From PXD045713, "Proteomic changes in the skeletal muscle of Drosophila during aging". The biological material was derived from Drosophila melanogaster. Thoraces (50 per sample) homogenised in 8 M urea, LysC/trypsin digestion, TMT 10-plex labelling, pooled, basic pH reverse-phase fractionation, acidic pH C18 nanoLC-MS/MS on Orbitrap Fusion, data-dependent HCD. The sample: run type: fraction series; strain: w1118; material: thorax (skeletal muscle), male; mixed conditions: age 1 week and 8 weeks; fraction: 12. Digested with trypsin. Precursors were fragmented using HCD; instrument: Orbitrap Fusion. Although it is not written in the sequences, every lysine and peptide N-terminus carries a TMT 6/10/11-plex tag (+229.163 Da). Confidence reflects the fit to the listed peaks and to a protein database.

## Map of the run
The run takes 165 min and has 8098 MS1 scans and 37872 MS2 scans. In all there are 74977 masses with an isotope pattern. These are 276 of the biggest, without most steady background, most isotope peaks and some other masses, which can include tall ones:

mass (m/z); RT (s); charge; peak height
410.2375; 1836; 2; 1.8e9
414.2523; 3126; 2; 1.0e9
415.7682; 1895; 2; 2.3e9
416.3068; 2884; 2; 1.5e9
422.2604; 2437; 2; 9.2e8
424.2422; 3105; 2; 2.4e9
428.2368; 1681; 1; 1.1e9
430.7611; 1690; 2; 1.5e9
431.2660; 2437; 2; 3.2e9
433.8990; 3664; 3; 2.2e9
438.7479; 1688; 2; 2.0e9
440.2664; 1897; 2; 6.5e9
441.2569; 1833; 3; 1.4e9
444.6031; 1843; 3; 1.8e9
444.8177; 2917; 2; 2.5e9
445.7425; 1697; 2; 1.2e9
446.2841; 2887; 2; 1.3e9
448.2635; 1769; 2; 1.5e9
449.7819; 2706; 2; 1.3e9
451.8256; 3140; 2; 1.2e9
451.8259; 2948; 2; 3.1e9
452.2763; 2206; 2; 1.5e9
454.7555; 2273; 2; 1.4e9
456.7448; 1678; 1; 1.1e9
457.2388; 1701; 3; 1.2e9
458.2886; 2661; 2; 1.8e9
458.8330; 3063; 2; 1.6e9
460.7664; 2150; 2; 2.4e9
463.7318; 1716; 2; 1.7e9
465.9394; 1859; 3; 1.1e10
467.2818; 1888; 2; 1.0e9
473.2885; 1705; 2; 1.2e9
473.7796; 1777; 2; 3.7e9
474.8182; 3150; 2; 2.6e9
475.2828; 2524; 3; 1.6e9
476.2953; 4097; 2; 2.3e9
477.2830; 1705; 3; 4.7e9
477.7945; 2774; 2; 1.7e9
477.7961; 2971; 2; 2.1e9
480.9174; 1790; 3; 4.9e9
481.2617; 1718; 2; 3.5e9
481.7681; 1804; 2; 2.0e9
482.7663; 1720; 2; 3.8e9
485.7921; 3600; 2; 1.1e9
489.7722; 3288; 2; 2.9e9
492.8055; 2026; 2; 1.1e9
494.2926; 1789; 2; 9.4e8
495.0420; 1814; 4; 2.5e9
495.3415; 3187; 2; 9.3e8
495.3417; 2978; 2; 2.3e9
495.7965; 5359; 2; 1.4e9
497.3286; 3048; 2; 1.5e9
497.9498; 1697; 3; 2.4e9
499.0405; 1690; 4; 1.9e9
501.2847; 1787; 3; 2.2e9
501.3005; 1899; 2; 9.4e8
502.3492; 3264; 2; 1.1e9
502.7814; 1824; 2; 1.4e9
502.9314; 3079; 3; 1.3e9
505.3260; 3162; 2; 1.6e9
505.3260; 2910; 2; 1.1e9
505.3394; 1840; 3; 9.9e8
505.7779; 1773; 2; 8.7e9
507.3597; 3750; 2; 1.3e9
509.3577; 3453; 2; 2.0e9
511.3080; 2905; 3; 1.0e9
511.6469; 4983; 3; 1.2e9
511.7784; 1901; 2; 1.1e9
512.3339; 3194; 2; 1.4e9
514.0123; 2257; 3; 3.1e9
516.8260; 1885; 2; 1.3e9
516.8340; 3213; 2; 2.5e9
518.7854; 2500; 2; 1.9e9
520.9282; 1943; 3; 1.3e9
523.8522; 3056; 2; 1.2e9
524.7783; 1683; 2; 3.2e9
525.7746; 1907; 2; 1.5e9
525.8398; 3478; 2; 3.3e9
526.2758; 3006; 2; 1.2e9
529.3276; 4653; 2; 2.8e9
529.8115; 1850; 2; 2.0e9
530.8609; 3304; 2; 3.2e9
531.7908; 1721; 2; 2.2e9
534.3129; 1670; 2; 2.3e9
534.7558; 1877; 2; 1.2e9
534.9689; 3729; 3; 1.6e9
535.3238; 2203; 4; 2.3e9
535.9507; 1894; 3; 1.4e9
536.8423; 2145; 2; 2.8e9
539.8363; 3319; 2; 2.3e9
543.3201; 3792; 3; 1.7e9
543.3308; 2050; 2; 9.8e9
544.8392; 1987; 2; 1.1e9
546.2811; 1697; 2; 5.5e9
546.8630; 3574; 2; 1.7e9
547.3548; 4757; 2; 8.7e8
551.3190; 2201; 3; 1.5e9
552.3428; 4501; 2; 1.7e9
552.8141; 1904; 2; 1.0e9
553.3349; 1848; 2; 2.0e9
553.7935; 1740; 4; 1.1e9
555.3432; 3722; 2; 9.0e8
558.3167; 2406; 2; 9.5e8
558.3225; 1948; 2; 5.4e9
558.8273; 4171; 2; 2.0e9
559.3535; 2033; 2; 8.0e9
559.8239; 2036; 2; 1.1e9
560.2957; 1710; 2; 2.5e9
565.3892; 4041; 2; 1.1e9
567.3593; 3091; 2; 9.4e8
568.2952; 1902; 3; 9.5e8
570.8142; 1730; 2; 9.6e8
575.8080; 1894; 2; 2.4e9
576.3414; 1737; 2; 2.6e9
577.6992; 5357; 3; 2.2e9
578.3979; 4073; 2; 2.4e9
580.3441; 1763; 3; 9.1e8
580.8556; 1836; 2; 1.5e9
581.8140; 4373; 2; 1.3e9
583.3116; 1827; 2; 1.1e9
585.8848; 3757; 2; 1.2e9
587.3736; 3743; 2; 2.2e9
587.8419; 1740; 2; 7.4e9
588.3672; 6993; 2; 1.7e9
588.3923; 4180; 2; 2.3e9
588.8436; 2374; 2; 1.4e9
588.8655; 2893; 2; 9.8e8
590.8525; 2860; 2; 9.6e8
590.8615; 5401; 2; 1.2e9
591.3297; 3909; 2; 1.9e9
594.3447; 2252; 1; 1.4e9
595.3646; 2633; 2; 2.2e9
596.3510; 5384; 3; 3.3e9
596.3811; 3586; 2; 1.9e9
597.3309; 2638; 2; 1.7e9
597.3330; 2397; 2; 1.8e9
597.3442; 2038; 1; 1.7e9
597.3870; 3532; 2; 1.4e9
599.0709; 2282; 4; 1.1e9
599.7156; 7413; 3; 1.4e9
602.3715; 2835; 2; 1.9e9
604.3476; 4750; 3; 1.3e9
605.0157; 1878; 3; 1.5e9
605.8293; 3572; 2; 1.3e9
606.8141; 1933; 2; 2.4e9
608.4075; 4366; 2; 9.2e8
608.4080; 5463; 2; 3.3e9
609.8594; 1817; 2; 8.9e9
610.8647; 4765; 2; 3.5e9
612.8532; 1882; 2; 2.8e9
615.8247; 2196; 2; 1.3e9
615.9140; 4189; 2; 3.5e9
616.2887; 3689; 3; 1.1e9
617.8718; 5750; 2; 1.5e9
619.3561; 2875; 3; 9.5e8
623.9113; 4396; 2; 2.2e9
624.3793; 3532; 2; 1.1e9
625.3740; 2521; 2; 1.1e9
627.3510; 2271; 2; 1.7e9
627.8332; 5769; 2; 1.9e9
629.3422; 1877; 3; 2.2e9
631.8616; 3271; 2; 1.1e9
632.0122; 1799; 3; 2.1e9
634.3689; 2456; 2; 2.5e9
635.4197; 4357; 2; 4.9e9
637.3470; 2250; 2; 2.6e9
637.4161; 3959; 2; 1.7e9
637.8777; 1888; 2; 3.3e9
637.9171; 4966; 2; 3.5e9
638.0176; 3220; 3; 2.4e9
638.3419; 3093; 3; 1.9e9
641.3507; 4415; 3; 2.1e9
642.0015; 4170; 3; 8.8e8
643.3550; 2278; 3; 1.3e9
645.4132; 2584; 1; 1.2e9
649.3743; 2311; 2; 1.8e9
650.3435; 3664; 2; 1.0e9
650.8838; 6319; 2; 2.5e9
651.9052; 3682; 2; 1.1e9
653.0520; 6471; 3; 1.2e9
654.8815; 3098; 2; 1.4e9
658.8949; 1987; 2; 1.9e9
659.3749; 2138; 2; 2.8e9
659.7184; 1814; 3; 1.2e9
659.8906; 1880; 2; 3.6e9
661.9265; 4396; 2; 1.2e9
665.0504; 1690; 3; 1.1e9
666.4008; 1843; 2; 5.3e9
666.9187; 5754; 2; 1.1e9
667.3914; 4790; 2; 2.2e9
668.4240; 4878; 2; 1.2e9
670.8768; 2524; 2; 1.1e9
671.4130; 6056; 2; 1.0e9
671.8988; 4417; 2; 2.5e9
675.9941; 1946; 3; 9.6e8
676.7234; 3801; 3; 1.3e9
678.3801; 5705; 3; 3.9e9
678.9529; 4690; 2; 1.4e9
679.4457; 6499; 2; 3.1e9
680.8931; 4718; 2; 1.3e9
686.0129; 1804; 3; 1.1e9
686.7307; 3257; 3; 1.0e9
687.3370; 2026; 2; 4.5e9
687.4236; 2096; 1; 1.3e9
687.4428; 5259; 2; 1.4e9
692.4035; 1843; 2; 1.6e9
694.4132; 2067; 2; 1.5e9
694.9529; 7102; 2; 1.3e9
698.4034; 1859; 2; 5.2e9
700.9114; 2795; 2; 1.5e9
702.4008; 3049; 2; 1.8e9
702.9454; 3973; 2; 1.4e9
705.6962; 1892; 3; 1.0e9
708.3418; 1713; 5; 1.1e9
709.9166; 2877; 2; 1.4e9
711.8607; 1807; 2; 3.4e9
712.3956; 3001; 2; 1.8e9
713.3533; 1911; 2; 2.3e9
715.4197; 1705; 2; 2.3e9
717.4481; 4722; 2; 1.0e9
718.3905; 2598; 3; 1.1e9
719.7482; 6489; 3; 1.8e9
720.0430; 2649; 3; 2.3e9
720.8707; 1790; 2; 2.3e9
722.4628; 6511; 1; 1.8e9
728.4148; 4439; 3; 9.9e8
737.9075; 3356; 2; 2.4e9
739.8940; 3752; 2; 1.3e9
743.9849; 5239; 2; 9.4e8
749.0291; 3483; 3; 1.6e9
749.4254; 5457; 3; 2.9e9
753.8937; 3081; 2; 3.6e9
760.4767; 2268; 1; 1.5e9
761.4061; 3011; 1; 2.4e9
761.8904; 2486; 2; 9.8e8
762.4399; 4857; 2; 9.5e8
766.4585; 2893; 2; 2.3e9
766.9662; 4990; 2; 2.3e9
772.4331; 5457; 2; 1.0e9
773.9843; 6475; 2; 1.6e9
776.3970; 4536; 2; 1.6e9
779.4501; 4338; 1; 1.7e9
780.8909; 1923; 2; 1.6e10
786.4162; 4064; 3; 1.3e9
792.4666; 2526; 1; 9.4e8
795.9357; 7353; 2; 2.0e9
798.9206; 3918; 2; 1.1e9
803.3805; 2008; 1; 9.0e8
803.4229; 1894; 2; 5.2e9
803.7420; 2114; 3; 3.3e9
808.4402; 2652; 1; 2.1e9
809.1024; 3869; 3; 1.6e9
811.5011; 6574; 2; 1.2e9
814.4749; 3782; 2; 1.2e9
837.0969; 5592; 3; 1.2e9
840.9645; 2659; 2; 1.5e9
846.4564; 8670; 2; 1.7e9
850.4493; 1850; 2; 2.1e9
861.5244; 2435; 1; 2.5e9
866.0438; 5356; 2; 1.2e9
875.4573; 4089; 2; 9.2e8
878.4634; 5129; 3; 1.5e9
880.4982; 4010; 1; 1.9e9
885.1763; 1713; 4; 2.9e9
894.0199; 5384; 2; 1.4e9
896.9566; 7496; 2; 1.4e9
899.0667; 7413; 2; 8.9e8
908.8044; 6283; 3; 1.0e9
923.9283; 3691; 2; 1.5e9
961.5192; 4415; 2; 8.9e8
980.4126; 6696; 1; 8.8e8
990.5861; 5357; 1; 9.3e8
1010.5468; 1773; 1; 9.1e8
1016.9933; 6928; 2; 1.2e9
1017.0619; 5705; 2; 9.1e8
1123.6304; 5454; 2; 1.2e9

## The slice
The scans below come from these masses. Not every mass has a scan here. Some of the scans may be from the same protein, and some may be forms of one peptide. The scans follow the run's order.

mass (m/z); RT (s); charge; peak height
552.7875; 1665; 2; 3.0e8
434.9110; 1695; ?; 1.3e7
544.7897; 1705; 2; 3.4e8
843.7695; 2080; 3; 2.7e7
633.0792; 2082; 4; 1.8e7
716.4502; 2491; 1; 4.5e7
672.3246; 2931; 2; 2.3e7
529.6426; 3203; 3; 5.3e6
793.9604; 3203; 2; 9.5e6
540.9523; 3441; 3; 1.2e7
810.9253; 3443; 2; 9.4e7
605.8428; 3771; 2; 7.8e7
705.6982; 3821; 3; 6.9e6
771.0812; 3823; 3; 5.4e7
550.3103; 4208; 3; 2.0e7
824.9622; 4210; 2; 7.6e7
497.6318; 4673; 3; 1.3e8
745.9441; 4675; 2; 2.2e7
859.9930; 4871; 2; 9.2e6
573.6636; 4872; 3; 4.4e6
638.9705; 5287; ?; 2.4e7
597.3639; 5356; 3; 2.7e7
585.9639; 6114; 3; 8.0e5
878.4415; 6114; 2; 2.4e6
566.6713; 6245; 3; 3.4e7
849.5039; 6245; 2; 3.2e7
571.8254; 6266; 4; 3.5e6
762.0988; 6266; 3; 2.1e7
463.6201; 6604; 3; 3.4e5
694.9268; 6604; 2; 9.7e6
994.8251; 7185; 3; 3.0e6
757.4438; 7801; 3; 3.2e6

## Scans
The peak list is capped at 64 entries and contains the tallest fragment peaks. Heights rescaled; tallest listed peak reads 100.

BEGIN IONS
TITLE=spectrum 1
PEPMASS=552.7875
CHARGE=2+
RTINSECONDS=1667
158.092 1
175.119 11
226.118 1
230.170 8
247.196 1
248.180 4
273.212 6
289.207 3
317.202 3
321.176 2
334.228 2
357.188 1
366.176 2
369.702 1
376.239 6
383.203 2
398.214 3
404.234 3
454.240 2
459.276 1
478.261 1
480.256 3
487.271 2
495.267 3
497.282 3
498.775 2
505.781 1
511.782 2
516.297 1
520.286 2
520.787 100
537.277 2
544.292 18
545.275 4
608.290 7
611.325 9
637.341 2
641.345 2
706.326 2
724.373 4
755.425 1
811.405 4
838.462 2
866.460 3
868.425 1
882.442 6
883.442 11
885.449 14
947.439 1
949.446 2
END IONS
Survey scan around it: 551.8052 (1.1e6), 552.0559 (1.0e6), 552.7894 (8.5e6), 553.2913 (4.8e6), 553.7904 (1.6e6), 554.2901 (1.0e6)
Possible identities:
- SSM[+15.9949]GPPQR (high)
Ion assignments:
158.092	y1-NH3
175.119	y1
230.170	cleaved tag
289.207	a1
317.202	b1
376.239	a2
383.203	y3-NH3
404.234	b2
480.256	y4-NH3
487.271	b3-CH4SO
497.282	y4
520.787	prec-CH4SO++
537.277	y5-NH3
544.292	b4-CH4SO
608.290	b4
637.341	y6-CH4SO
641.345	b5-CH4SO
724.373	y7-CH4SO
866.460	b7-CH4SO

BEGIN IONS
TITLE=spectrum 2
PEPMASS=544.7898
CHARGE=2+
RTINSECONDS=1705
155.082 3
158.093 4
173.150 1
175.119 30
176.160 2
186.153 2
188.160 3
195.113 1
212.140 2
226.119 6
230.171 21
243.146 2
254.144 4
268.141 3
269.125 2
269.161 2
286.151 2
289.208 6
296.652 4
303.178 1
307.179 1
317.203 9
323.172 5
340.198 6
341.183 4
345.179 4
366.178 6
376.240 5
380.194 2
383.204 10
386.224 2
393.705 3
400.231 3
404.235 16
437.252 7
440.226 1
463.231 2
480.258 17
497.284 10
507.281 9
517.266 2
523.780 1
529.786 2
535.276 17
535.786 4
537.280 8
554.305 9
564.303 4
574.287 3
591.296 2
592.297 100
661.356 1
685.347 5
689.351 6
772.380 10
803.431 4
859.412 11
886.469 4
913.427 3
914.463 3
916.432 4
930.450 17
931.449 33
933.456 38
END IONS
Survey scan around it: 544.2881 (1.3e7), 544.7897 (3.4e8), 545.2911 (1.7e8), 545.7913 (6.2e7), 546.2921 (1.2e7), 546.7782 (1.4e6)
Relative to scan 1, this peptide measures about 16.00 Da lighter. The peaks in common include that scan's b1, b2, y1 and y4. Moved by the same mass: scan 1's b4 to 592.297.
Possible identities:
- SSMGPPQR (high)
Ion assignments:
155.082	int(GP)
158.093	y1-NH3
175.119	y1
195.113	int(PP)
226.119	int(PQ)
230.171	cleaved tag
286.151	y2-NH3
289.208	a1
303.178	y2
317.203	b1
323.172	int(PPQ)
376.240	a2
380.194	int(GPPQ)
383.204	y3-NH3
386.224	b2-H2O
400.231	y3
404.235	b2
480.258	y4-NH3
497.284	y4
507.281	a3
517.266	b3-H2O
535.276	b3
535.786	prec-H2O++
537.280	y5-NH3
554.305	y5
564.303	a4
574.287	b4-H2O
592.297	b4
661.356	a5
685.347	y6
689.351	b5
772.380	y7
886.469	a7
914.463	b7

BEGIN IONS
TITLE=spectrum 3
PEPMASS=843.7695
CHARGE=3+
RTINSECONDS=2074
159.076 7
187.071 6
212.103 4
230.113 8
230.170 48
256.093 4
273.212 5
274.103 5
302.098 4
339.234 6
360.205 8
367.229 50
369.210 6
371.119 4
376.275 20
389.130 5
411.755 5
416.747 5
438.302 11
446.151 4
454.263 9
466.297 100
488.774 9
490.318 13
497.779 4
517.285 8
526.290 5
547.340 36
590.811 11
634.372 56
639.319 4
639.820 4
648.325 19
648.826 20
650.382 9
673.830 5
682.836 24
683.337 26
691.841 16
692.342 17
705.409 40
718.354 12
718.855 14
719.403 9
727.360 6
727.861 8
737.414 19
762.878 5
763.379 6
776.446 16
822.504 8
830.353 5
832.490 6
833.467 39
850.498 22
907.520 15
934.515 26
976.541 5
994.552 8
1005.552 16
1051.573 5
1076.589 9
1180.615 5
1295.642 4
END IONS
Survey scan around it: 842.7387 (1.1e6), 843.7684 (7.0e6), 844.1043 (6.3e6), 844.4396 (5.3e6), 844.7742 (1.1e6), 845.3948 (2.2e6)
Possible identities:
- HVPSSLGSGEDSAAATGAASGNK (high)
Ion assignments:
159.076	int(SA)
187.071	int(GE)
212.103	int(SAA-H2O)
230.113	int(SAA)
230.170	cleaved tag
256.093	int(SGE-H2O)
274.103	int(SGE)
302.098	int(GED)
339.234	a1
360.205	b5-H2O++
367.229	b1
369.210	b5++
376.275	y1
389.130	int(SGED)
416.747	b6-H2O++
438.302	a2
454.263	b7++
466.297	b2
488.774	b8-H2O++
490.318	y2
497.779	b8++
517.285	b9-H2O++
526.290	b9++
547.340	y3
590.811	b10++
634.372	y4
639.319	b11-H2O++
639.820	b11-H2O++ isotope
648.325	b11++
648.826	b11++ isotope
650.382	b4
682.836	b12-H2O++
683.337	b12-H2O++ isotope
691.841	b12++
692.342	b12++ isotope
705.409	y5
718.354	b13-H2O++
718.855	b13-H2O++ isotope
719.403	b5-H2O
727.360	b13++
727.861	b13++ isotope
737.414	b5
762.878	b14++
763.379	b14++ isotope
776.446	y6
822.504	a6
832.490	b6-H2O
833.467	y7
850.498	b6
907.520	b7
934.515	y8
976.541	b8-H2O
994.552	b8
1005.552	y9
1051.573	b9
1076.589	y10
1180.615	b10
1295.642	b11

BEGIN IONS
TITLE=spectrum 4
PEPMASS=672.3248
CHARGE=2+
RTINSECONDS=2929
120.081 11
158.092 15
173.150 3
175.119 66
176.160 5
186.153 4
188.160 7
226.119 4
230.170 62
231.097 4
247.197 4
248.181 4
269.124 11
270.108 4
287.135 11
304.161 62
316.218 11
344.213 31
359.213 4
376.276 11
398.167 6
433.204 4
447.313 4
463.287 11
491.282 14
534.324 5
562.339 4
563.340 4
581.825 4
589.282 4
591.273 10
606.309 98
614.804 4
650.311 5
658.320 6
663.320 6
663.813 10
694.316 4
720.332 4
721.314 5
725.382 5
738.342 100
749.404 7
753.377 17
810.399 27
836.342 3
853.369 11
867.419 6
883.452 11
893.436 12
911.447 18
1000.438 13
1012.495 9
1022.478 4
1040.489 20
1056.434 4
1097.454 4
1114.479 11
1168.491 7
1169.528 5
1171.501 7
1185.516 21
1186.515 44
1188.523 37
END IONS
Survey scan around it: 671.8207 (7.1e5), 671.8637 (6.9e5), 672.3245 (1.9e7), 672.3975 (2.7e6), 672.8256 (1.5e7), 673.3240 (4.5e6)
Possible identities:
- NFEFGSEER (medium)
Ion assignments:
120.081	F immonium
158.092	y1-NH3
175.119	y1
230.170	cleaved tag
287.135	y2-NH3
304.161	y2
316.218	a1
344.213	b1
433.204	y3
463.287	a2
491.282	b2
663.320	prec-H2O++
663.813	prec-NH3++
836.342	y7-NH3
853.369	y7
883.452	a6
893.436	b6-H2O
911.447	b6
1000.438	y8
1012.495	a7
1022.478	b7-H2O
1040.489	b7
1169.528	b8

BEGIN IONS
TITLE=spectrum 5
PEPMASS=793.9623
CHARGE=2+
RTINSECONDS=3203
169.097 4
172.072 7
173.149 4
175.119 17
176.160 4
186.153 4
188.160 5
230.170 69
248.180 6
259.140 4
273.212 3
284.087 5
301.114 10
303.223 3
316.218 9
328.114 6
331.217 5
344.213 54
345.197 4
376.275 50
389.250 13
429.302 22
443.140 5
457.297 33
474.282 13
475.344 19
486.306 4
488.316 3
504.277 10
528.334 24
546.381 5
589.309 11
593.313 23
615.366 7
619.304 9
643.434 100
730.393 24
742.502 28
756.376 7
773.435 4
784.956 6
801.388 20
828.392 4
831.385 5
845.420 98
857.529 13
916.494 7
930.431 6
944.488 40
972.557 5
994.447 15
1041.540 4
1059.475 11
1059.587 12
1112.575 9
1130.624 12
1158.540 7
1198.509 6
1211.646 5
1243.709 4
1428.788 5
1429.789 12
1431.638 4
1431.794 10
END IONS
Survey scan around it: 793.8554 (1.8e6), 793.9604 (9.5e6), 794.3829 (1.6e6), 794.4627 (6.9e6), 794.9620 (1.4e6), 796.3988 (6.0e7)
Possible identities:
- NIASDDVPAVK (high)
Ion assignments:
169.097	int(PA)
230.170	cleaved tag
316.218	a1
344.213	b1
376.275	y1
429.302	a2
457.297	b2
475.344	y2
528.334	b3
546.381	y3
615.366	b4
643.434	y4
730.393	b5
742.502	y5
784.956	prec-H2O++
828.392	b6-NH3
845.420	b6
857.529	y6
916.494	a7
944.488	b7
972.557	y7
1041.540	b8
1059.587	y8
1112.575	b9
1130.624	y9
1211.646	b10
1243.709	y10

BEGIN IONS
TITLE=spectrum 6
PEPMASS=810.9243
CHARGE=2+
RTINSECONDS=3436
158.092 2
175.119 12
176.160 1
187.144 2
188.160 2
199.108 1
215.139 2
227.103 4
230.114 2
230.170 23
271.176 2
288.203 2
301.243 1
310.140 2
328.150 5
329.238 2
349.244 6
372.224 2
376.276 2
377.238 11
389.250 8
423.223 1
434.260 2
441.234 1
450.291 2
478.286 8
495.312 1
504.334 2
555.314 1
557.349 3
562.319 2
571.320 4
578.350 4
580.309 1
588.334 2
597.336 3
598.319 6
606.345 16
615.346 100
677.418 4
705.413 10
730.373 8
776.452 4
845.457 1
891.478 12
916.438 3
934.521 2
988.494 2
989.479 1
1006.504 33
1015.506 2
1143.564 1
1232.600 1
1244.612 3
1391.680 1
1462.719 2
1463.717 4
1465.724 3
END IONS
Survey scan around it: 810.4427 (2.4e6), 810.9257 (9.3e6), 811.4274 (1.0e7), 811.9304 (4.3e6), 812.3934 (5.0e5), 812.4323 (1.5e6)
Possible identities:
- FTQVADDPETLR (high)
Ion assignments:
158.092	y1-NH3
175.119	y1
187.144	int(TL-CO)
199.108	int(PE-CO)
215.139	int(TL)
227.103	int(PE)
230.114	int(TQ)
230.170	cleaved tag
271.176	y2-NH3
288.203	y2
310.140	int(PET-H2O)
328.150	int(PET)
349.244	a1
372.224	y3-NH3
377.238	b1
389.250	y3
441.234	int(PETL)
450.291	a2
478.286	b2
578.350	a3
588.334	b3-H2O
597.336	y5-H2O
598.319	y5-NH3
606.345	b3
615.346	y5
677.418	a4
705.413	b4
730.373	y6
776.452	b5
891.478	b6
916.438	y8
988.494	b7-H2O
989.479	b7-NH3
1006.504	b7
1015.506	y9
1143.564	y10
1232.600	b9
1244.612	y11

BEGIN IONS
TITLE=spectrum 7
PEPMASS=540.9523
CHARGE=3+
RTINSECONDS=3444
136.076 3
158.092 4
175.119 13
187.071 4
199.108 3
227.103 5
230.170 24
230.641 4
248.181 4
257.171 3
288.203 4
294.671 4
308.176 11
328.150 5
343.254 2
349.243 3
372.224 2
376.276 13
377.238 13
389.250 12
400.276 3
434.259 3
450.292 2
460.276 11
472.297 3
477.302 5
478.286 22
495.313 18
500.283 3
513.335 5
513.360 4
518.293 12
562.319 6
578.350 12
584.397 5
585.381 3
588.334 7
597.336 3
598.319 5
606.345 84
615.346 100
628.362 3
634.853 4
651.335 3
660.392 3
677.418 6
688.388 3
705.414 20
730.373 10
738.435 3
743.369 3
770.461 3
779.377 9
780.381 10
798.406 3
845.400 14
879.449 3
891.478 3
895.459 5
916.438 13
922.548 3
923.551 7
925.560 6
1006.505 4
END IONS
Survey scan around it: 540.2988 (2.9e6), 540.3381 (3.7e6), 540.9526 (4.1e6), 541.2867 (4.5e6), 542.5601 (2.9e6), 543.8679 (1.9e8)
The same neutral mass as scan 6, at another charge and at about the same time. The peaks in common include scan 6's b6, b7, y1, y2, y3, y5, y6 and y8.
Possible identities:
- FTQVADDPETLR (high)
Ion assignments:
158.092	y1-NH3
175.119	y1
187.071	int(AD)
199.108	int(PE-CO)
227.103	int(PE)
230.170	cleaved tag
288.203	y2
308.176	y5++
328.150	int(PET)
349.243	a1
372.224	y3-NH3
377.238	b1
389.250	y3
450.292	a2
460.276	b2-H2O
478.286	b2
500.283	y4-H2O
518.293	y4
578.350	a3
588.334	b3-H2O
597.336	y5-H2O
598.319	y5-NH3
606.345	b3
615.346	y5
677.418	a4
688.388	b4-NH3
705.414	b4
730.373	y6
845.400	y7
891.478	b6
916.438	y8
1006.505	b7

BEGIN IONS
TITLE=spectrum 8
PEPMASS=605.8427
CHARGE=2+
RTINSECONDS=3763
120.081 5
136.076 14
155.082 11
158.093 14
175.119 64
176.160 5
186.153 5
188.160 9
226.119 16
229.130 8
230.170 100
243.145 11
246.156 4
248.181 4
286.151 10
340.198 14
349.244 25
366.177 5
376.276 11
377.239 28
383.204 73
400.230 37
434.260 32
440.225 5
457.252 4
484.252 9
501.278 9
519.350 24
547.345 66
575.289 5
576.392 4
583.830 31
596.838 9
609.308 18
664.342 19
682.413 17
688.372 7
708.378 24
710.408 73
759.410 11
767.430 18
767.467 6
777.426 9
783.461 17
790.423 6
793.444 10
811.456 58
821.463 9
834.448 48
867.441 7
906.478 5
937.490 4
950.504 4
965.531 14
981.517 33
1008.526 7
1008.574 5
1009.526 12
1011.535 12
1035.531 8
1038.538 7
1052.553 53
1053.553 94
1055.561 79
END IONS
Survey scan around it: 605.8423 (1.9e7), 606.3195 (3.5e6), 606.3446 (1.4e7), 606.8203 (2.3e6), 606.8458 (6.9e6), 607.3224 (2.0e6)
Possible identities:
- FGLYTPGAR (high)
Ion assignments:
120.081	F immonium
136.076	Y immonium
155.082	int(PG)
158.093	y1-NH3
175.119	y1
226.119	int(PGA)
229.130	y2-NH3
230.170	cleaved tag
246.156	y2
286.151	y3-NH3
349.244	a1
377.239	b1
383.204	y4-NH3
400.230	y4
434.260	b2
484.252	y5-NH3
501.278	y5
519.350	a3
547.345	b3
596.838	prec-H2O++
664.342	y6
682.413	a4
710.408	b4
759.410	y7-H2O
777.426	y7
783.461	a5
793.444	b5-H2O
811.456	b5
834.448	y8
965.531	b7

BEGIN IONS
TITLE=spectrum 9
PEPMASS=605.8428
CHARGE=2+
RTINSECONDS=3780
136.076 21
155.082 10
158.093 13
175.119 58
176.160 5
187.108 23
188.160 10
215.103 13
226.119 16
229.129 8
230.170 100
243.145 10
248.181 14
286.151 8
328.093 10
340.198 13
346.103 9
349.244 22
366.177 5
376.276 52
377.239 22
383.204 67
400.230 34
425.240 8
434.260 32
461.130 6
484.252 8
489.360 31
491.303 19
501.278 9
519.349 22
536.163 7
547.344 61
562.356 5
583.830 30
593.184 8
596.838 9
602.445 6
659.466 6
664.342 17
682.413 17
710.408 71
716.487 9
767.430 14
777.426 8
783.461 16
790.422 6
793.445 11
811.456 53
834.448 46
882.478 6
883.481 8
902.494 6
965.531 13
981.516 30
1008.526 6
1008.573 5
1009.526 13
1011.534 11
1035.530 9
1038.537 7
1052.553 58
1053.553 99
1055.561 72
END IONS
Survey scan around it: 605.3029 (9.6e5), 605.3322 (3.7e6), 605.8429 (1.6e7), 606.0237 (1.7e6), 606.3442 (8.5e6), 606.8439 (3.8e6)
The same precursor as scan 8 and at about the same time. The peaks in common include scan 8's b5, b7, y1, y4, y5, y6, y7 and y8.
Possible identities:
- FGLYTPGAR (high)
Ion assignments:
136.076	Y immonium
155.082	int(PG)
158.093	y1-NH3
175.119	y1
226.119	int(PGA)
229.129	y2-NH3
230.170	cleaved tag
286.151	y3-NH3
349.244	a1
377.239	b1
383.204	y4-NH3
400.230	y4
434.260	b2
484.252	y5-NH3
501.278	y5
519.349	a3
547.344	b3
596.838	prec-H2O++
664.342	y6
682.413	a4
710.408	b4
777.426	y7
783.461	a5
793.445	b5-H2O
811.456	b5
834.448	y8
965.531	b7

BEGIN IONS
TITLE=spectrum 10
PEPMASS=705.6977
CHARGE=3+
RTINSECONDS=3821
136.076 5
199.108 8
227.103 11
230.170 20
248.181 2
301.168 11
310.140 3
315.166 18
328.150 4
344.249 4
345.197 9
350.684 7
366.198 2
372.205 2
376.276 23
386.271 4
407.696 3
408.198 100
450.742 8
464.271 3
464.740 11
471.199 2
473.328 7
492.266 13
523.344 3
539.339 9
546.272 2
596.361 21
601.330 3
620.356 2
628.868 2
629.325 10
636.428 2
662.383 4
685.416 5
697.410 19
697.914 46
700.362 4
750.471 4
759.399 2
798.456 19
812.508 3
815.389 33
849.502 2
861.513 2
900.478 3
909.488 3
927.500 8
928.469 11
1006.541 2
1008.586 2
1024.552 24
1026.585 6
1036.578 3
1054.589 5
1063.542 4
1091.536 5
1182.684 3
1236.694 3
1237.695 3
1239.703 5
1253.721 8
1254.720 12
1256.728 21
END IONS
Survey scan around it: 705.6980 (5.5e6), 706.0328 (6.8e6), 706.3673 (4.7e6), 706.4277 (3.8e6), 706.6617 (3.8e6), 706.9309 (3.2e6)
Possible identities:
- DFHADLYPETTGYK (high)
Ion assignments:
136.076	Y immonium
199.108	int(PE-CO)
227.103	int(PE)
230.170	cleaved tag
310.140	int(PET-H2O)
315.166	b3++
328.150	int(PET)
345.197	b1
350.684	b4++
376.276	y1
408.198	b5++
464.271	a2
464.740	b6++
471.199	int(FHAD)
492.266	b2
539.339	y2
546.272	b7++
596.361	y3
601.330	a3
629.325	b3
697.410	y4
700.362	b4
798.456	y5
815.389	b5
900.478	a6
909.488	y6-H2O
927.500	y6
928.469	b6
1006.541	y7-H2O
1024.552	y7
1063.542	a7
1091.536	b7

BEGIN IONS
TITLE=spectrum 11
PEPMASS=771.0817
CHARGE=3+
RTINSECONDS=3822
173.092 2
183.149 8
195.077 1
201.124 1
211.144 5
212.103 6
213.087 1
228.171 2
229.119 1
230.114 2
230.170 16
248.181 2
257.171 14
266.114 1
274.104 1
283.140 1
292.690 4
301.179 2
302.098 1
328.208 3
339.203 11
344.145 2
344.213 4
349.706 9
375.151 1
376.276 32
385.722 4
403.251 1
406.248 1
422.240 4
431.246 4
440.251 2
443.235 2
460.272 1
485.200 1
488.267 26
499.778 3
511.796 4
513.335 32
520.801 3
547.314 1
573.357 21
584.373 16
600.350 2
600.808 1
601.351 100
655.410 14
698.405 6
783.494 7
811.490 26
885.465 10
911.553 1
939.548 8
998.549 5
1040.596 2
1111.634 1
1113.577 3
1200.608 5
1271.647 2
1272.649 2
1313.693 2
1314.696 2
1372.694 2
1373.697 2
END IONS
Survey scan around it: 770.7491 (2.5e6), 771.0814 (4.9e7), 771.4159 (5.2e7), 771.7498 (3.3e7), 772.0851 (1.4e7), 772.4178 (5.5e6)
Possible identities:
- NSGLPIQTASDLDDAAHK (high)
Ion assignments:
173.092	int(TA)
183.149	int(LP-CO)
201.124	int(DL-CO)
211.144	int(LP)
212.103	int(QT-H2O)
229.119	int(DL)
230.114	int(QT)
230.170	cleaved tag
257.171	y2++
274.104	int(ASD)
292.690	y3++
302.098	int(DDA)
328.208	y4++
339.203	int(PIQ)
344.145	int(DLD)
344.213	b1
375.151	int(TASD)
376.276	y1
385.722	y5++
403.251	a2
431.246	b2
440.251	int(PIQT)
443.235	y6++
460.272	a3
488.267	b3
499.778	y7++
513.335	y2
573.357	a4
584.373	y3
600.808	y9++
601.351	b4
655.410	y4
698.405	b5
783.494	a6
811.490	b6
885.465	y6
911.553	a7
939.548	b7
998.549	y7
1040.596	b8
1111.634	b9
1113.577	y8
1200.608	y9
1271.647	y10
1272.649	y10 isotope
1313.693	b11
1314.696	b11 isotope
1372.694	y11
1373.697	y11 isotope

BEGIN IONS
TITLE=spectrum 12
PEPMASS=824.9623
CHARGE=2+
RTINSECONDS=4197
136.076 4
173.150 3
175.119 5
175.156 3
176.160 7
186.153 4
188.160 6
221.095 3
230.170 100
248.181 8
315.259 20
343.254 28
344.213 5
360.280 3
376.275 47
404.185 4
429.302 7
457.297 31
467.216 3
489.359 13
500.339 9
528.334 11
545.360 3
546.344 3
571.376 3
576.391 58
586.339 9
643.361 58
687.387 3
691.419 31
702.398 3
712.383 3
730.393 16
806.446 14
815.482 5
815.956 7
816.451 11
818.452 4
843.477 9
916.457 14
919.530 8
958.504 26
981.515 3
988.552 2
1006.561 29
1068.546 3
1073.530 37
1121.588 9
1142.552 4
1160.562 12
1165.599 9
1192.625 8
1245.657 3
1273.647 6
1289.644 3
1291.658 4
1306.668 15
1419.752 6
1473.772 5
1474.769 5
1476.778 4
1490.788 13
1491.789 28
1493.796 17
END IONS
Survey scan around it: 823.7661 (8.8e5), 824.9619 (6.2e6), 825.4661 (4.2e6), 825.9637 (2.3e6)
Possible identities:
- LNADSLDDSLK (high)
Ion assignments:
230.170	cleaved tag
315.259	a1
343.254	b1
376.275	y1
429.302	a2
457.297	b2
489.359	y2
500.339	a3
528.334	b3
576.391	y3
643.361	b4
691.419	y4
702.398	a5
712.383	b5-H2O
730.393	b5
806.446	y5
815.482	a6
815.956	prec-H2O++
816.451	prec-NH3++
843.477	b6
919.530	y6
958.504	b7
988.552	y7-H2O
1006.561	y7
1073.530	b8
1121.588	y8
1142.552	b9-H2O
1160.562	b9
1192.625	y9
1245.657	a10
1273.647	b10
1289.644	y10-NH3
1306.668	y10

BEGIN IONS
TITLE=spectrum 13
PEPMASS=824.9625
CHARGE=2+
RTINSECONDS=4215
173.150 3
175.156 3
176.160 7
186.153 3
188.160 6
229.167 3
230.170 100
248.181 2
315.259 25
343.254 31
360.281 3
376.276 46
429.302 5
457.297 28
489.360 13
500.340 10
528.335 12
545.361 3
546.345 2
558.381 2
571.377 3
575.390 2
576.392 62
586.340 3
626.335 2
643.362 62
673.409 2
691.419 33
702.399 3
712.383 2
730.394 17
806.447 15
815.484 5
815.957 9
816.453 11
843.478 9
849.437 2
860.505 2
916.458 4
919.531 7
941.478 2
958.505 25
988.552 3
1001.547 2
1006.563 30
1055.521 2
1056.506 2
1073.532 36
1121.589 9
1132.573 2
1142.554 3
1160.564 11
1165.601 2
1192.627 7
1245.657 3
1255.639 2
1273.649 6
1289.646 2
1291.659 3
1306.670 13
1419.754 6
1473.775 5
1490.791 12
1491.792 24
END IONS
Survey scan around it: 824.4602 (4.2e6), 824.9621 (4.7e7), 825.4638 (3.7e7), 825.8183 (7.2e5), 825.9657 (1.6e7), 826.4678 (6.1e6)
Same precursor as scan 12 and at about the same time. The peaks in common include that scan's y3, y4, y5, y6, y7, y8, y9 and y10.
Possible identities:
- LNADSLDDSLK (high)
Ion assignments:
230.170	cleaved tag
315.259	a1
343.254	b1
376.276	y1
429.302	a2
457.297	b2
489.360	y2
500.340	a3
528.335	b3
558.381	y3-H2O
576.392	y3
626.335	b4-NH3
643.362	b4
673.409	y4-H2O
691.419	y4
702.399	a5
712.383	b5-H2O
730.394	b5
806.447	y5
815.484	a6
815.957	prec-H2O++
816.453	prec-NH3++
843.478	b6
919.531	y6
941.478	b7-NH3
958.505	b7
988.552	y7-H2O
1006.563	y7
1055.521	b8-H2O
1056.506	b8-NH3
1073.532	b8
1121.589	y8
1132.573	a9
1142.554	b9-H2O
1160.564	b9
1192.627	y9
1245.657	a10
1255.639	b10-H2O
1273.649	b10
1289.646	y10-NH3
1306.670	y10

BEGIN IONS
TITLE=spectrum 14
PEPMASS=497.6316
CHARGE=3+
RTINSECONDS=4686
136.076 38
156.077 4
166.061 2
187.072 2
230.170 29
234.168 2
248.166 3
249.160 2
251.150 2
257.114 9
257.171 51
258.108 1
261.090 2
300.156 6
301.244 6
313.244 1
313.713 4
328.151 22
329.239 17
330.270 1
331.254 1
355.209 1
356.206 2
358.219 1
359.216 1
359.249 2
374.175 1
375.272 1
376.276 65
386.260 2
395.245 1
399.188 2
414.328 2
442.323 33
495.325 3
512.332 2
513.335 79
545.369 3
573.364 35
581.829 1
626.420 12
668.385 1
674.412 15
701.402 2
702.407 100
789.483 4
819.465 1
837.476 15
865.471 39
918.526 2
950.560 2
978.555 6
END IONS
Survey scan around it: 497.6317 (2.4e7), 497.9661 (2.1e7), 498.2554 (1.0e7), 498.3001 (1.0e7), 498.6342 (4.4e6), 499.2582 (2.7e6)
Possible identities:
- VLMEYIHK (high)
Ion assignments:
136.076	Y immonium
230.170	cleaved tag
251.150	int(IH)
257.171	y2++
261.090	int(ME)
301.244	a1
313.713	y3++
329.239	b1
359.249	y1-NH3
374.175	int(LME)
376.276	y1
395.245	y4++
414.328	a2
442.323	b2
495.325	y2-H2O
513.335	y2
545.369	a3
573.364	b3
581.829	y7++
626.420	y3
674.412	a4
702.407	b4
789.483	y4
837.476	a5
865.471	b5
918.526	y5
950.560	a6
978.555	b6

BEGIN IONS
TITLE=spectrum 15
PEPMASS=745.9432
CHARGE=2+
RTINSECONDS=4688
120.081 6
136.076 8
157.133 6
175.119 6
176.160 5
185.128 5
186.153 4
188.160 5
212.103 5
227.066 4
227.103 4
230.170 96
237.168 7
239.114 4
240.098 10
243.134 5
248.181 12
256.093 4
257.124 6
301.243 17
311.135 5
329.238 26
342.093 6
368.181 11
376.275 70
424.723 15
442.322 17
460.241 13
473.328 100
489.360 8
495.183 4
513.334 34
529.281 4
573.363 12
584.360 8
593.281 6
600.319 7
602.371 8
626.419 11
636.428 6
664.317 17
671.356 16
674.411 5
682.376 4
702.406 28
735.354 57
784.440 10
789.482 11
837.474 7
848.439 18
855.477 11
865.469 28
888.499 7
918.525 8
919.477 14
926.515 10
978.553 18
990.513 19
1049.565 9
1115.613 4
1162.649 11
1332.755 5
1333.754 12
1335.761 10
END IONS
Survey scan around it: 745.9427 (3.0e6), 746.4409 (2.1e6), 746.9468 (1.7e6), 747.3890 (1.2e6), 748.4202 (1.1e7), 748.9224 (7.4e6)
Same neutral mass as scan 14, at another charge and at about the same time. The peaks in common include that scan's b4, b5, b6, y1, y2, y3, y4 and y5.
Possible identities:
- VLMEYIHK (high)
Ion assignments:
136.076	Y immonium
230.170	cleaved tag
301.243	a1
329.238	b1
376.275	y1
442.322	b2
513.334	y2
573.363	b3
626.419	y3
674.411	a4
702.406	b4
789.482	y4
837.474	a5
865.469	b5
918.525	y5
978.553	b6
1049.565	y6
1115.613	b7
1162.649	y7

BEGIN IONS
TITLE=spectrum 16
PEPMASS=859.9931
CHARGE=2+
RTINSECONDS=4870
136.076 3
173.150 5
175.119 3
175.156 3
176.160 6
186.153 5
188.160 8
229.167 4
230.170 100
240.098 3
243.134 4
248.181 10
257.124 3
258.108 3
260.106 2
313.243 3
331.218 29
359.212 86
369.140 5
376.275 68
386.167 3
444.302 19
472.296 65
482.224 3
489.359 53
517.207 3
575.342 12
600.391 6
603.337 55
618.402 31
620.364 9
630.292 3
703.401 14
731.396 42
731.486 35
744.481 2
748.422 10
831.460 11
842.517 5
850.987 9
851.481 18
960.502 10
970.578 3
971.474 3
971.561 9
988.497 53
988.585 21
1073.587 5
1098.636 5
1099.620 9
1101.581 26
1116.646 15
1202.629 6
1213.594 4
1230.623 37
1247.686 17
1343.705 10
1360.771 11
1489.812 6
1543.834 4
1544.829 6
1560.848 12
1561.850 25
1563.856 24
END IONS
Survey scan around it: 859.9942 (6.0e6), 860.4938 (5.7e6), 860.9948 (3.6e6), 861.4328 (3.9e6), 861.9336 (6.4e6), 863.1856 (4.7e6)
Possible identities:
- ELMQQELELK (high)
Ion assignments:
230.170	cleaved tag
240.098	int(QE-H2O)
243.134	int(EL)
257.124	int(QQ)
258.108	int(QE)
260.106	int(MQ)
331.218	a1
359.212	b1
376.275	y1
386.167	int(QQE)
444.302	a2
472.296	b2
489.359	y2
517.207	int(MQQE)
575.342	a3
600.391	y3-H2O
603.337	b3
618.402	y3
703.401	a4
731.396	b4
731.486	y4
842.517	y5-H2O
850.987	prec-H2O++
851.481	prec-NH3++
960.502	a6
970.578	y6-H2O
971.474	b6-NH3
971.561	y6-NH3
988.497	b6
988.585	y6
1073.587	a7
1098.636	y7-H2O
1099.620	y7-NH3
1101.581	b7
1116.646	y7
1202.629	a8
1213.594	b8-NH3
1230.623	b8
1247.686	y8
1343.705	b9
1360.771	y9

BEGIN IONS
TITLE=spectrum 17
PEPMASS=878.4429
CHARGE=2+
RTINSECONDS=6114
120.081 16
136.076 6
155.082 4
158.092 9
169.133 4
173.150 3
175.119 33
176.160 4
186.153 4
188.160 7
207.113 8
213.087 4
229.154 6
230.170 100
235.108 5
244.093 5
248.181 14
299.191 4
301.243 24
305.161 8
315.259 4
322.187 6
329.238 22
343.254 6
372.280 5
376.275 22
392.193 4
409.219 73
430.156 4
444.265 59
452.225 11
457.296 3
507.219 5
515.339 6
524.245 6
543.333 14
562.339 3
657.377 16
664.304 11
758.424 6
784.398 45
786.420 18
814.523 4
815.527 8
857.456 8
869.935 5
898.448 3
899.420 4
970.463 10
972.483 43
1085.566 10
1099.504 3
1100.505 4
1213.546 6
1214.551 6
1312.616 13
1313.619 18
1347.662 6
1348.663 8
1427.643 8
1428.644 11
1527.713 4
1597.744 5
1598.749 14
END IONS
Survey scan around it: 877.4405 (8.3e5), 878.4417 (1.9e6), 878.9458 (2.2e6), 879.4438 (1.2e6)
Possible identities:
- VDVNEADLFDSFR (high)
Ion assignments:
120.081	F immonium
158.092	y1-NH3
175.119	y1
207.113	int(SF-CO)
230.170	cleaved tag
235.108	int(SF)
244.093	int(NE)
301.243	a1
305.161	y2-NH3
322.187	y2
329.238	b1
392.193	y3-NH3
409.219	y3
430.156	int(NEAD)
444.265	b2
507.219	y4-NH3
515.339	a3
524.245	y4
543.333	b3
657.377	b4
758.424	a5
784.398	y6
786.420	b5
857.456	b6
869.935	prec-NH3++
899.420	y7
970.463	y8
972.483	b7
1085.566	b8
1099.504	y9
1100.505	y9 isotope
1213.546	y10
1214.551	y10 isotope
1312.616	y11
1313.619	y11 isotope
1347.662	b10
1348.663	b10 isotope
1427.643	y12
1428.644	y12 isotope

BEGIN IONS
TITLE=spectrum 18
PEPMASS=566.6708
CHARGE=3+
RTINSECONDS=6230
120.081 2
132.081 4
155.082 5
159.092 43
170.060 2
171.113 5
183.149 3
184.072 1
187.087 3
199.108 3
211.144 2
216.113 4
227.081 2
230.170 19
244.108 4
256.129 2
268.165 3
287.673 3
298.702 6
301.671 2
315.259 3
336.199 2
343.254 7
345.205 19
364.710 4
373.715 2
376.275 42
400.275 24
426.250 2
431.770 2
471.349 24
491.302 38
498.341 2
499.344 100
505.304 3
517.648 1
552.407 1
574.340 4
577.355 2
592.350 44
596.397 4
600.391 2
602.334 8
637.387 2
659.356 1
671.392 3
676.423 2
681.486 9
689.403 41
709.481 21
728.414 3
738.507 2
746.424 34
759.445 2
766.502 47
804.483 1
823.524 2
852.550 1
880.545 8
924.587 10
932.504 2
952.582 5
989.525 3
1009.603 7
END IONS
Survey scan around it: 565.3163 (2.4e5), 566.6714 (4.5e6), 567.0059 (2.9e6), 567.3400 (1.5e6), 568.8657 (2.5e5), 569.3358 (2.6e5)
Possible identities:
- LGVPLGWGPTDK (high)
Ion assignments:
155.082	int(GP)
159.092	W immonium
171.113	int(LG)
183.149	int(PL-CO)
199.108	int(PT)
211.144	int(PL)
216.113	int(GW-CO)
230.170	cleaved tag
244.108	int(GW)
256.129	int(GPT)
268.165	int(PLG)
287.673	y3-H2O++
315.259	a1
336.199	y4-H2O++
343.254	b1
345.205	y4++
364.710	y5-H2O++
373.715	y5++
376.275	y1
400.275	b2
471.349	a3
491.302	y2
499.344	b3
574.340	y3-H2O
592.350	y3
596.397	b4
671.392	y4-H2O
681.486	a5
689.403	y4
709.481	b5
728.414	y5-H2O
738.507	a6
746.424	y5
766.502	b6
924.587	a7
932.504	y6
952.582	b7
989.525	y7
1009.603	b8

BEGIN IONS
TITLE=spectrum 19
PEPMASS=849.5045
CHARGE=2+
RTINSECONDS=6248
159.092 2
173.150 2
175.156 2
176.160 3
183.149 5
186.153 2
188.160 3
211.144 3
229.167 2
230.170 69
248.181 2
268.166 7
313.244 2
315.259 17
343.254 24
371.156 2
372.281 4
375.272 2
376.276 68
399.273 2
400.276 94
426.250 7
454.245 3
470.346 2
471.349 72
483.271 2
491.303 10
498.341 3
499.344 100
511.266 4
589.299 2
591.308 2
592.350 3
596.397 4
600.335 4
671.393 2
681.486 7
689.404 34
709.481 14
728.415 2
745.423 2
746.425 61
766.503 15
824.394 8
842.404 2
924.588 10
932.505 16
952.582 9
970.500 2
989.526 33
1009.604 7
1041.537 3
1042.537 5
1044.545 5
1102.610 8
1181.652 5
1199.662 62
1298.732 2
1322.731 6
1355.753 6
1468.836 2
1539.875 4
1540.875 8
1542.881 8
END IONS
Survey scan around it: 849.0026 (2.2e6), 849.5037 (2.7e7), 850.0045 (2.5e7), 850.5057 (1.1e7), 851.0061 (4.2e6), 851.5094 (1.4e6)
Same neutral mass as scan 18, at another charge and at about the same time. The peaks in common include scan 18's b8, y1, y2, y3, y4, y5, y6 and y7.
Possible identities:
- LGVPLGWGPTDK (high)
Ion assignments:
159.092	W immonium
183.149	int(PL-CO)
211.144	int(PL)
230.170	cleaved tag
268.166	int(PLG)
315.259	a1
343.254	b1
371.156	int(GPTD)
372.281	a2
376.276	y1
400.276	b2
454.245	int(PLGW)
471.349	a3
491.303	y2
499.344	b3
511.266	int(PLGWG)
592.350	y3
596.397	b4
600.335	y9++
671.393	y4-H2O
681.486	a5
689.404	y4
709.481	b5
728.415	y5-H2O
746.425	y5
766.503	b6
924.588	a7
932.505	y6
952.582	b7
989.526	y7
1009.604	b8
1102.610	y8
1181.652	y9-H2O
1199.662	y9
1298.732	y10
1322.731	b11
1355.753	y11

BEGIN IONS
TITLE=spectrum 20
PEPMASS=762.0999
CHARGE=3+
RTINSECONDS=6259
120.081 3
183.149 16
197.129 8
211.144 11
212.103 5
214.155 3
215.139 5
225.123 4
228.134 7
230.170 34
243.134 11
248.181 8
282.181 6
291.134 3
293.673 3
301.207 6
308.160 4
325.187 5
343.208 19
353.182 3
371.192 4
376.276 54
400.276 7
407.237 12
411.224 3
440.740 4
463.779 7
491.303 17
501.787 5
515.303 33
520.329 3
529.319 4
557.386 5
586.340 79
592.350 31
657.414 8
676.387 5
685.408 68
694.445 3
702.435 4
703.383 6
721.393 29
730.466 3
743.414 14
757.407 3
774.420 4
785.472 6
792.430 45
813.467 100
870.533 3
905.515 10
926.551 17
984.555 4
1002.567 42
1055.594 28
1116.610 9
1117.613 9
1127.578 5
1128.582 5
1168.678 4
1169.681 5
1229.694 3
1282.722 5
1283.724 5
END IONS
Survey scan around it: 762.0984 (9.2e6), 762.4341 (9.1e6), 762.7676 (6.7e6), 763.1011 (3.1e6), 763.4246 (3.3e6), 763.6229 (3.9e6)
Possible identities:
- AVDAVQIEINPLAETDK (high)
Ion assignments:
183.149	int(PL-CO)
211.144	int(PL)
212.103	int(NP)
215.139	int(IE-CO)
225.123	int(IE-H2O)
228.134	int(VQ)
230.170	cleaved tag
243.134	int(IE)
282.181	int(PLA)
301.207	b1
325.187	int(INP)
353.182	int(QIE-H2O)
371.192	int(QIE)
376.276	y1
400.276	b2
411.224	int(PLAE)
491.303	y2
501.787	y7++
515.303	b3
586.340	b4
592.350	y3
657.414	a5
685.408	b5
703.383	y4-H2O
721.393	y4
774.420	y5-H2O
785.472	a6
792.430	y5
813.467	b6
905.515	y6
926.551	b7
984.555	y7-H2O
1002.567	y7
1055.594	b8
1116.610	y8
1117.613	y8 isotope
1168.678	b9
1169.681	b9 isotope
1229.694	y9
1282.722	b10
1283.724	b10 isotope

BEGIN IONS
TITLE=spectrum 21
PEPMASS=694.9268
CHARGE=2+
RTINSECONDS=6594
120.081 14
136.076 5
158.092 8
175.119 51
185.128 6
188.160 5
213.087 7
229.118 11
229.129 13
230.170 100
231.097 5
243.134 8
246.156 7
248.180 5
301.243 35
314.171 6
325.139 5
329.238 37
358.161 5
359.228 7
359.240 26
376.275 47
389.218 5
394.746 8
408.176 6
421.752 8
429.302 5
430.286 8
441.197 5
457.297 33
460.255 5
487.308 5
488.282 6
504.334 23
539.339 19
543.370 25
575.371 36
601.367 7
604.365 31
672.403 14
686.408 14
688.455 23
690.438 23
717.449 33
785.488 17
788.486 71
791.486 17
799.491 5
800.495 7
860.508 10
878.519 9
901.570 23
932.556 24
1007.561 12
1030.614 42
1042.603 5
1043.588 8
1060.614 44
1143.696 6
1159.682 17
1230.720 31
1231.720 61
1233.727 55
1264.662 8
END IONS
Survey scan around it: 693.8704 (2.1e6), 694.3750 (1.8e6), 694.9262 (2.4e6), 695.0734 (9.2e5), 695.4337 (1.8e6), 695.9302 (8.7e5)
Possible identities:
- VQFLAIEIAR (high)
Ion assignments:
120.081	F immonium
158.092	y1-NH3
175.119	y1
185.128	int(LA)
229.129	y2-NH3
230.170	cleaved tag
243.134	int(IE)
246.156	y2
301.243	a1
314.171	int(AIE)
329.238	b1
359.240	y3
389.218	int(QFL)
429.302	a2
457.297	b2
460.255	int(QFLA)
488.282	y4
601.367	y5
604.365	b3
672.403	y6
686.408	prec-NH3++
717.449	b4
785.488	y7
788.486	b5
901.570	b6
932.556	y8
1030.614	b7
1042.603	y9-H2O
1043.588	y9-NH3
1060.614	y9
1143.696	b8

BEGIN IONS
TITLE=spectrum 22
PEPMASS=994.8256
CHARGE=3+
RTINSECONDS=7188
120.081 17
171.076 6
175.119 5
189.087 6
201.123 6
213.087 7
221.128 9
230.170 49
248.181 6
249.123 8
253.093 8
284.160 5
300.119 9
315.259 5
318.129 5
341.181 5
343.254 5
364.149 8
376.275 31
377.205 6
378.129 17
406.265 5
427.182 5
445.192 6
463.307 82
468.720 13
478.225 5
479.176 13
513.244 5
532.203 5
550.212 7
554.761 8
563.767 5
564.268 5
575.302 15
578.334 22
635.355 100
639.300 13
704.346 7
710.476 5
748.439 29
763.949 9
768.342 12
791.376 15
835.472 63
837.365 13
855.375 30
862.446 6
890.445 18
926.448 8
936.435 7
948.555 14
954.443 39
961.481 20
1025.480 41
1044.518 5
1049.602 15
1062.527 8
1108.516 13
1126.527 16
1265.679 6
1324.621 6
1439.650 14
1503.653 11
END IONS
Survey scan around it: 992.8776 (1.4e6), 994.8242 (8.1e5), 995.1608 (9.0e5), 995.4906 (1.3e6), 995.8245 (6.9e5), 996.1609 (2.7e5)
Possible identities:
- M[+15.9949]FDESVATFDDLTSETISIGDSK (high)
Ion assignments:
120.081	F immonium
171.076	int(TS-H2O)
189.087	int(TS)
201.123	int(IS)
221.128	int(TF-CO)
230.170	cleaved tag
249.123	int(TF)
300.119	int(TSE-H2O)
318.129	int(TSE)
364.149	int(TFD)
376.275	y1
377.205	b1
378.129	int(FDD)
445.192	int(DDLT)
463.307	y2
479.176	int(FDES)
575.302	b3-CH4SO
578.334	y3
635.355	y4
639.300	b3
704.346	b4-CH4SO
748.439	y5
768.342	b4
791.376	b5-CH4SO
835.472	y6
837.365	b5-H2O
855.375	b5
890.445	b6-CH4SO
926.448	a6
936.435	b6-H2O
948.555	y7
954.443	b6
961.481	b7-CH4SO
1025.480	b7
1049.602	y8
1062.527	b8-CH4SO
1108.516	b8-H2O
1126.527	b8
1265.679	y10
1324.621	b10-CH4SO
1439.650	b11-CH4SO
1503.653	b11

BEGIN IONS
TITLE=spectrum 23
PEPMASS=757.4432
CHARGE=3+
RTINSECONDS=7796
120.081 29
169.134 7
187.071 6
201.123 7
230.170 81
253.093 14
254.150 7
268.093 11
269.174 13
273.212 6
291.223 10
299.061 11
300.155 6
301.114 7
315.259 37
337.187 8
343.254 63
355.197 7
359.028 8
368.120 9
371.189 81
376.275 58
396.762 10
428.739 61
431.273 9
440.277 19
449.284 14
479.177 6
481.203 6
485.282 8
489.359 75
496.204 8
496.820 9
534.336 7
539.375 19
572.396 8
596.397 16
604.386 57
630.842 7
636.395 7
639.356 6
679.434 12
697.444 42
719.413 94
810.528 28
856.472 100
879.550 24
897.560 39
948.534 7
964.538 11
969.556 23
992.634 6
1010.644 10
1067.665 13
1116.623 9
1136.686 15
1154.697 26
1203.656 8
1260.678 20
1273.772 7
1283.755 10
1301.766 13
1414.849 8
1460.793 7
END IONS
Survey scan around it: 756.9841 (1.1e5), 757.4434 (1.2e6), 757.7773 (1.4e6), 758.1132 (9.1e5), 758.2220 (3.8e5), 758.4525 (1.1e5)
Possible identities:
- LPVGTLSLGSFIHDDLK (high)
Ion assignments:
120.081	F immonium
201.123	int(LS)
230.170	cleaved tag
253.093	int(HD)
254.150	int(PVG)
315.259	a1
343.254	b1
355.197	int(PVGT)
368.120	int(HDD)
376.275	y1
428.739	y5++
481.203	int(IHDD)
485.282	y6++
489.359	y2
539.375	b3
596.397	b4
604.386	y3
630.842	y9++
679.434	b5-H2O
697.444	b5
719.413	y4
810.528	b6
856.472	y5
879.550	b7-H2O
897.560	b7
964.538	y16++
969.556	y6
992.634	b8-H2O
1010.644	b8
1067.665	b9
1116.623	y7
1136.686	b10-H2O
1154.697	b10
1203.656	y8
1260.678	y9
1273.772	a11
1283.755	b11-H2O
1301.766	b11
1414.849	b12
1460.793	y11

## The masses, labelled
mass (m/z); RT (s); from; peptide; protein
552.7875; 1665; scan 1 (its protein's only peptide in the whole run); SSM[+15.9949]GPPQR; RpL10Ab (rests on one peptide)
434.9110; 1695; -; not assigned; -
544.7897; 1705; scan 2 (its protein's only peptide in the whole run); SSMGPPQR; RpL10Ab (rests on one peptide)
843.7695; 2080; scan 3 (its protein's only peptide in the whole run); HVPSSLGSGEDSAAATGAASGNK; rush (rests on one peptide)
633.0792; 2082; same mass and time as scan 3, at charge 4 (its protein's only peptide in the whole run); HVPSSLGSGEDSAAATGAASGNK; rush (rests on one peptide)
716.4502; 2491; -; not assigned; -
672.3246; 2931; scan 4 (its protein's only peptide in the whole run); NFEFGSEER (uncertain); ctg, if the peptide is right (rests on one peptide)
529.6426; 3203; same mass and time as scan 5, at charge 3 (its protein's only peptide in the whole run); NIASDDVPAVK; velo (rests on one peptide)
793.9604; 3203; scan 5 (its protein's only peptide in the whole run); NIASDDVPAVK; velo (rests on one peptide)
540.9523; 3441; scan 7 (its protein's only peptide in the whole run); FTQVADDPETLR; Lasp (rests on one peptide)
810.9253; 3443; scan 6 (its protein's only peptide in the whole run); FTQVADDPETLR; Lasp (rests on one peptide)
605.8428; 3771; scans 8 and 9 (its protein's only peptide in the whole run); FGLYTPGAR; Coprox (rests on one peptide)
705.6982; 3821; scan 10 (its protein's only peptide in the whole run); DFHADLYPETTGYK; pod1 (rests on one peptide)
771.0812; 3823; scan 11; NSGLPIQTASDLDDAAHK; ScsbetaG
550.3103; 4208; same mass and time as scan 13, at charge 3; LNADSLDDSLK; Spn88Ea
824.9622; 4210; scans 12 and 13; LNADSLDDSLK; Spn88Ea
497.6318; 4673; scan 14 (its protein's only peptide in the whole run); VLMEYIHK; RpL19 (rests on one peptide)
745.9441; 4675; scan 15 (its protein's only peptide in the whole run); VLMEYIHK; RpL19 (rests on one peptide)
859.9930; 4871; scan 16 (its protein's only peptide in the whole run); ELMQQELELK; homer (rests on one peptide)
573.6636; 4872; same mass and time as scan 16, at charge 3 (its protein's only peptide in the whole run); ELMQQELELK; homer (rests on one peptide)
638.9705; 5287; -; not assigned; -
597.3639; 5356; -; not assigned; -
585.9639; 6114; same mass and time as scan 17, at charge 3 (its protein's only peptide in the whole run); VDVNEADLFDSFR; l(1)G0020 (rests on one peptide)
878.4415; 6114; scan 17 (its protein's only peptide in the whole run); VDVNEADLFDSFR; l(1)G0020 (rests on one peptide)
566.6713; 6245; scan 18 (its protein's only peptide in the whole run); LGVPLGWGPTDK; Acer (rests on one peptide)
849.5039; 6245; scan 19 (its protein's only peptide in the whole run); LGVPLGWGPTDK; Acer (rests on one peptide)
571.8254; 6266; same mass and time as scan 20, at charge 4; AVDAVQIEINPLAETDK; ScsbetaG
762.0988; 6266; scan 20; AVDAVQIEINPLAETDK; ScsbetaG
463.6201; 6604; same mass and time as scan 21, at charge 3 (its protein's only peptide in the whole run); VQFLAIEIAR; RE39629p (Q9VP29) (rests on one peptide)
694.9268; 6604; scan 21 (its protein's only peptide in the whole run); VQFLAIEIAR; RE39629p (Q9VP29) (rests on one peptide)
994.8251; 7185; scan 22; M[+15.9949]FDESVATFDDLTSETISIGDSK; Spn88Ea
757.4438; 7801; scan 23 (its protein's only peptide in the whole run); LPVGTLSLGSFIHDDLK; Gdap1 (rests on one peptide)

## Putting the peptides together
- Scans 11 and 20: 2 peptides of Succinate--CoA ligase [GDP-forming] subunit beta, mitochondrial (ScsbetaG, Q9V470). These scans cover residues 219-235 and 393-410 of its 416 residues.
- Scans 12, 13 and 22: 2 peptides of Serine protease inhibitor 88Ea (Spn88Ea, Q9VFC2). These scans cover residues 295-305 and 339-361 of its 427 residues.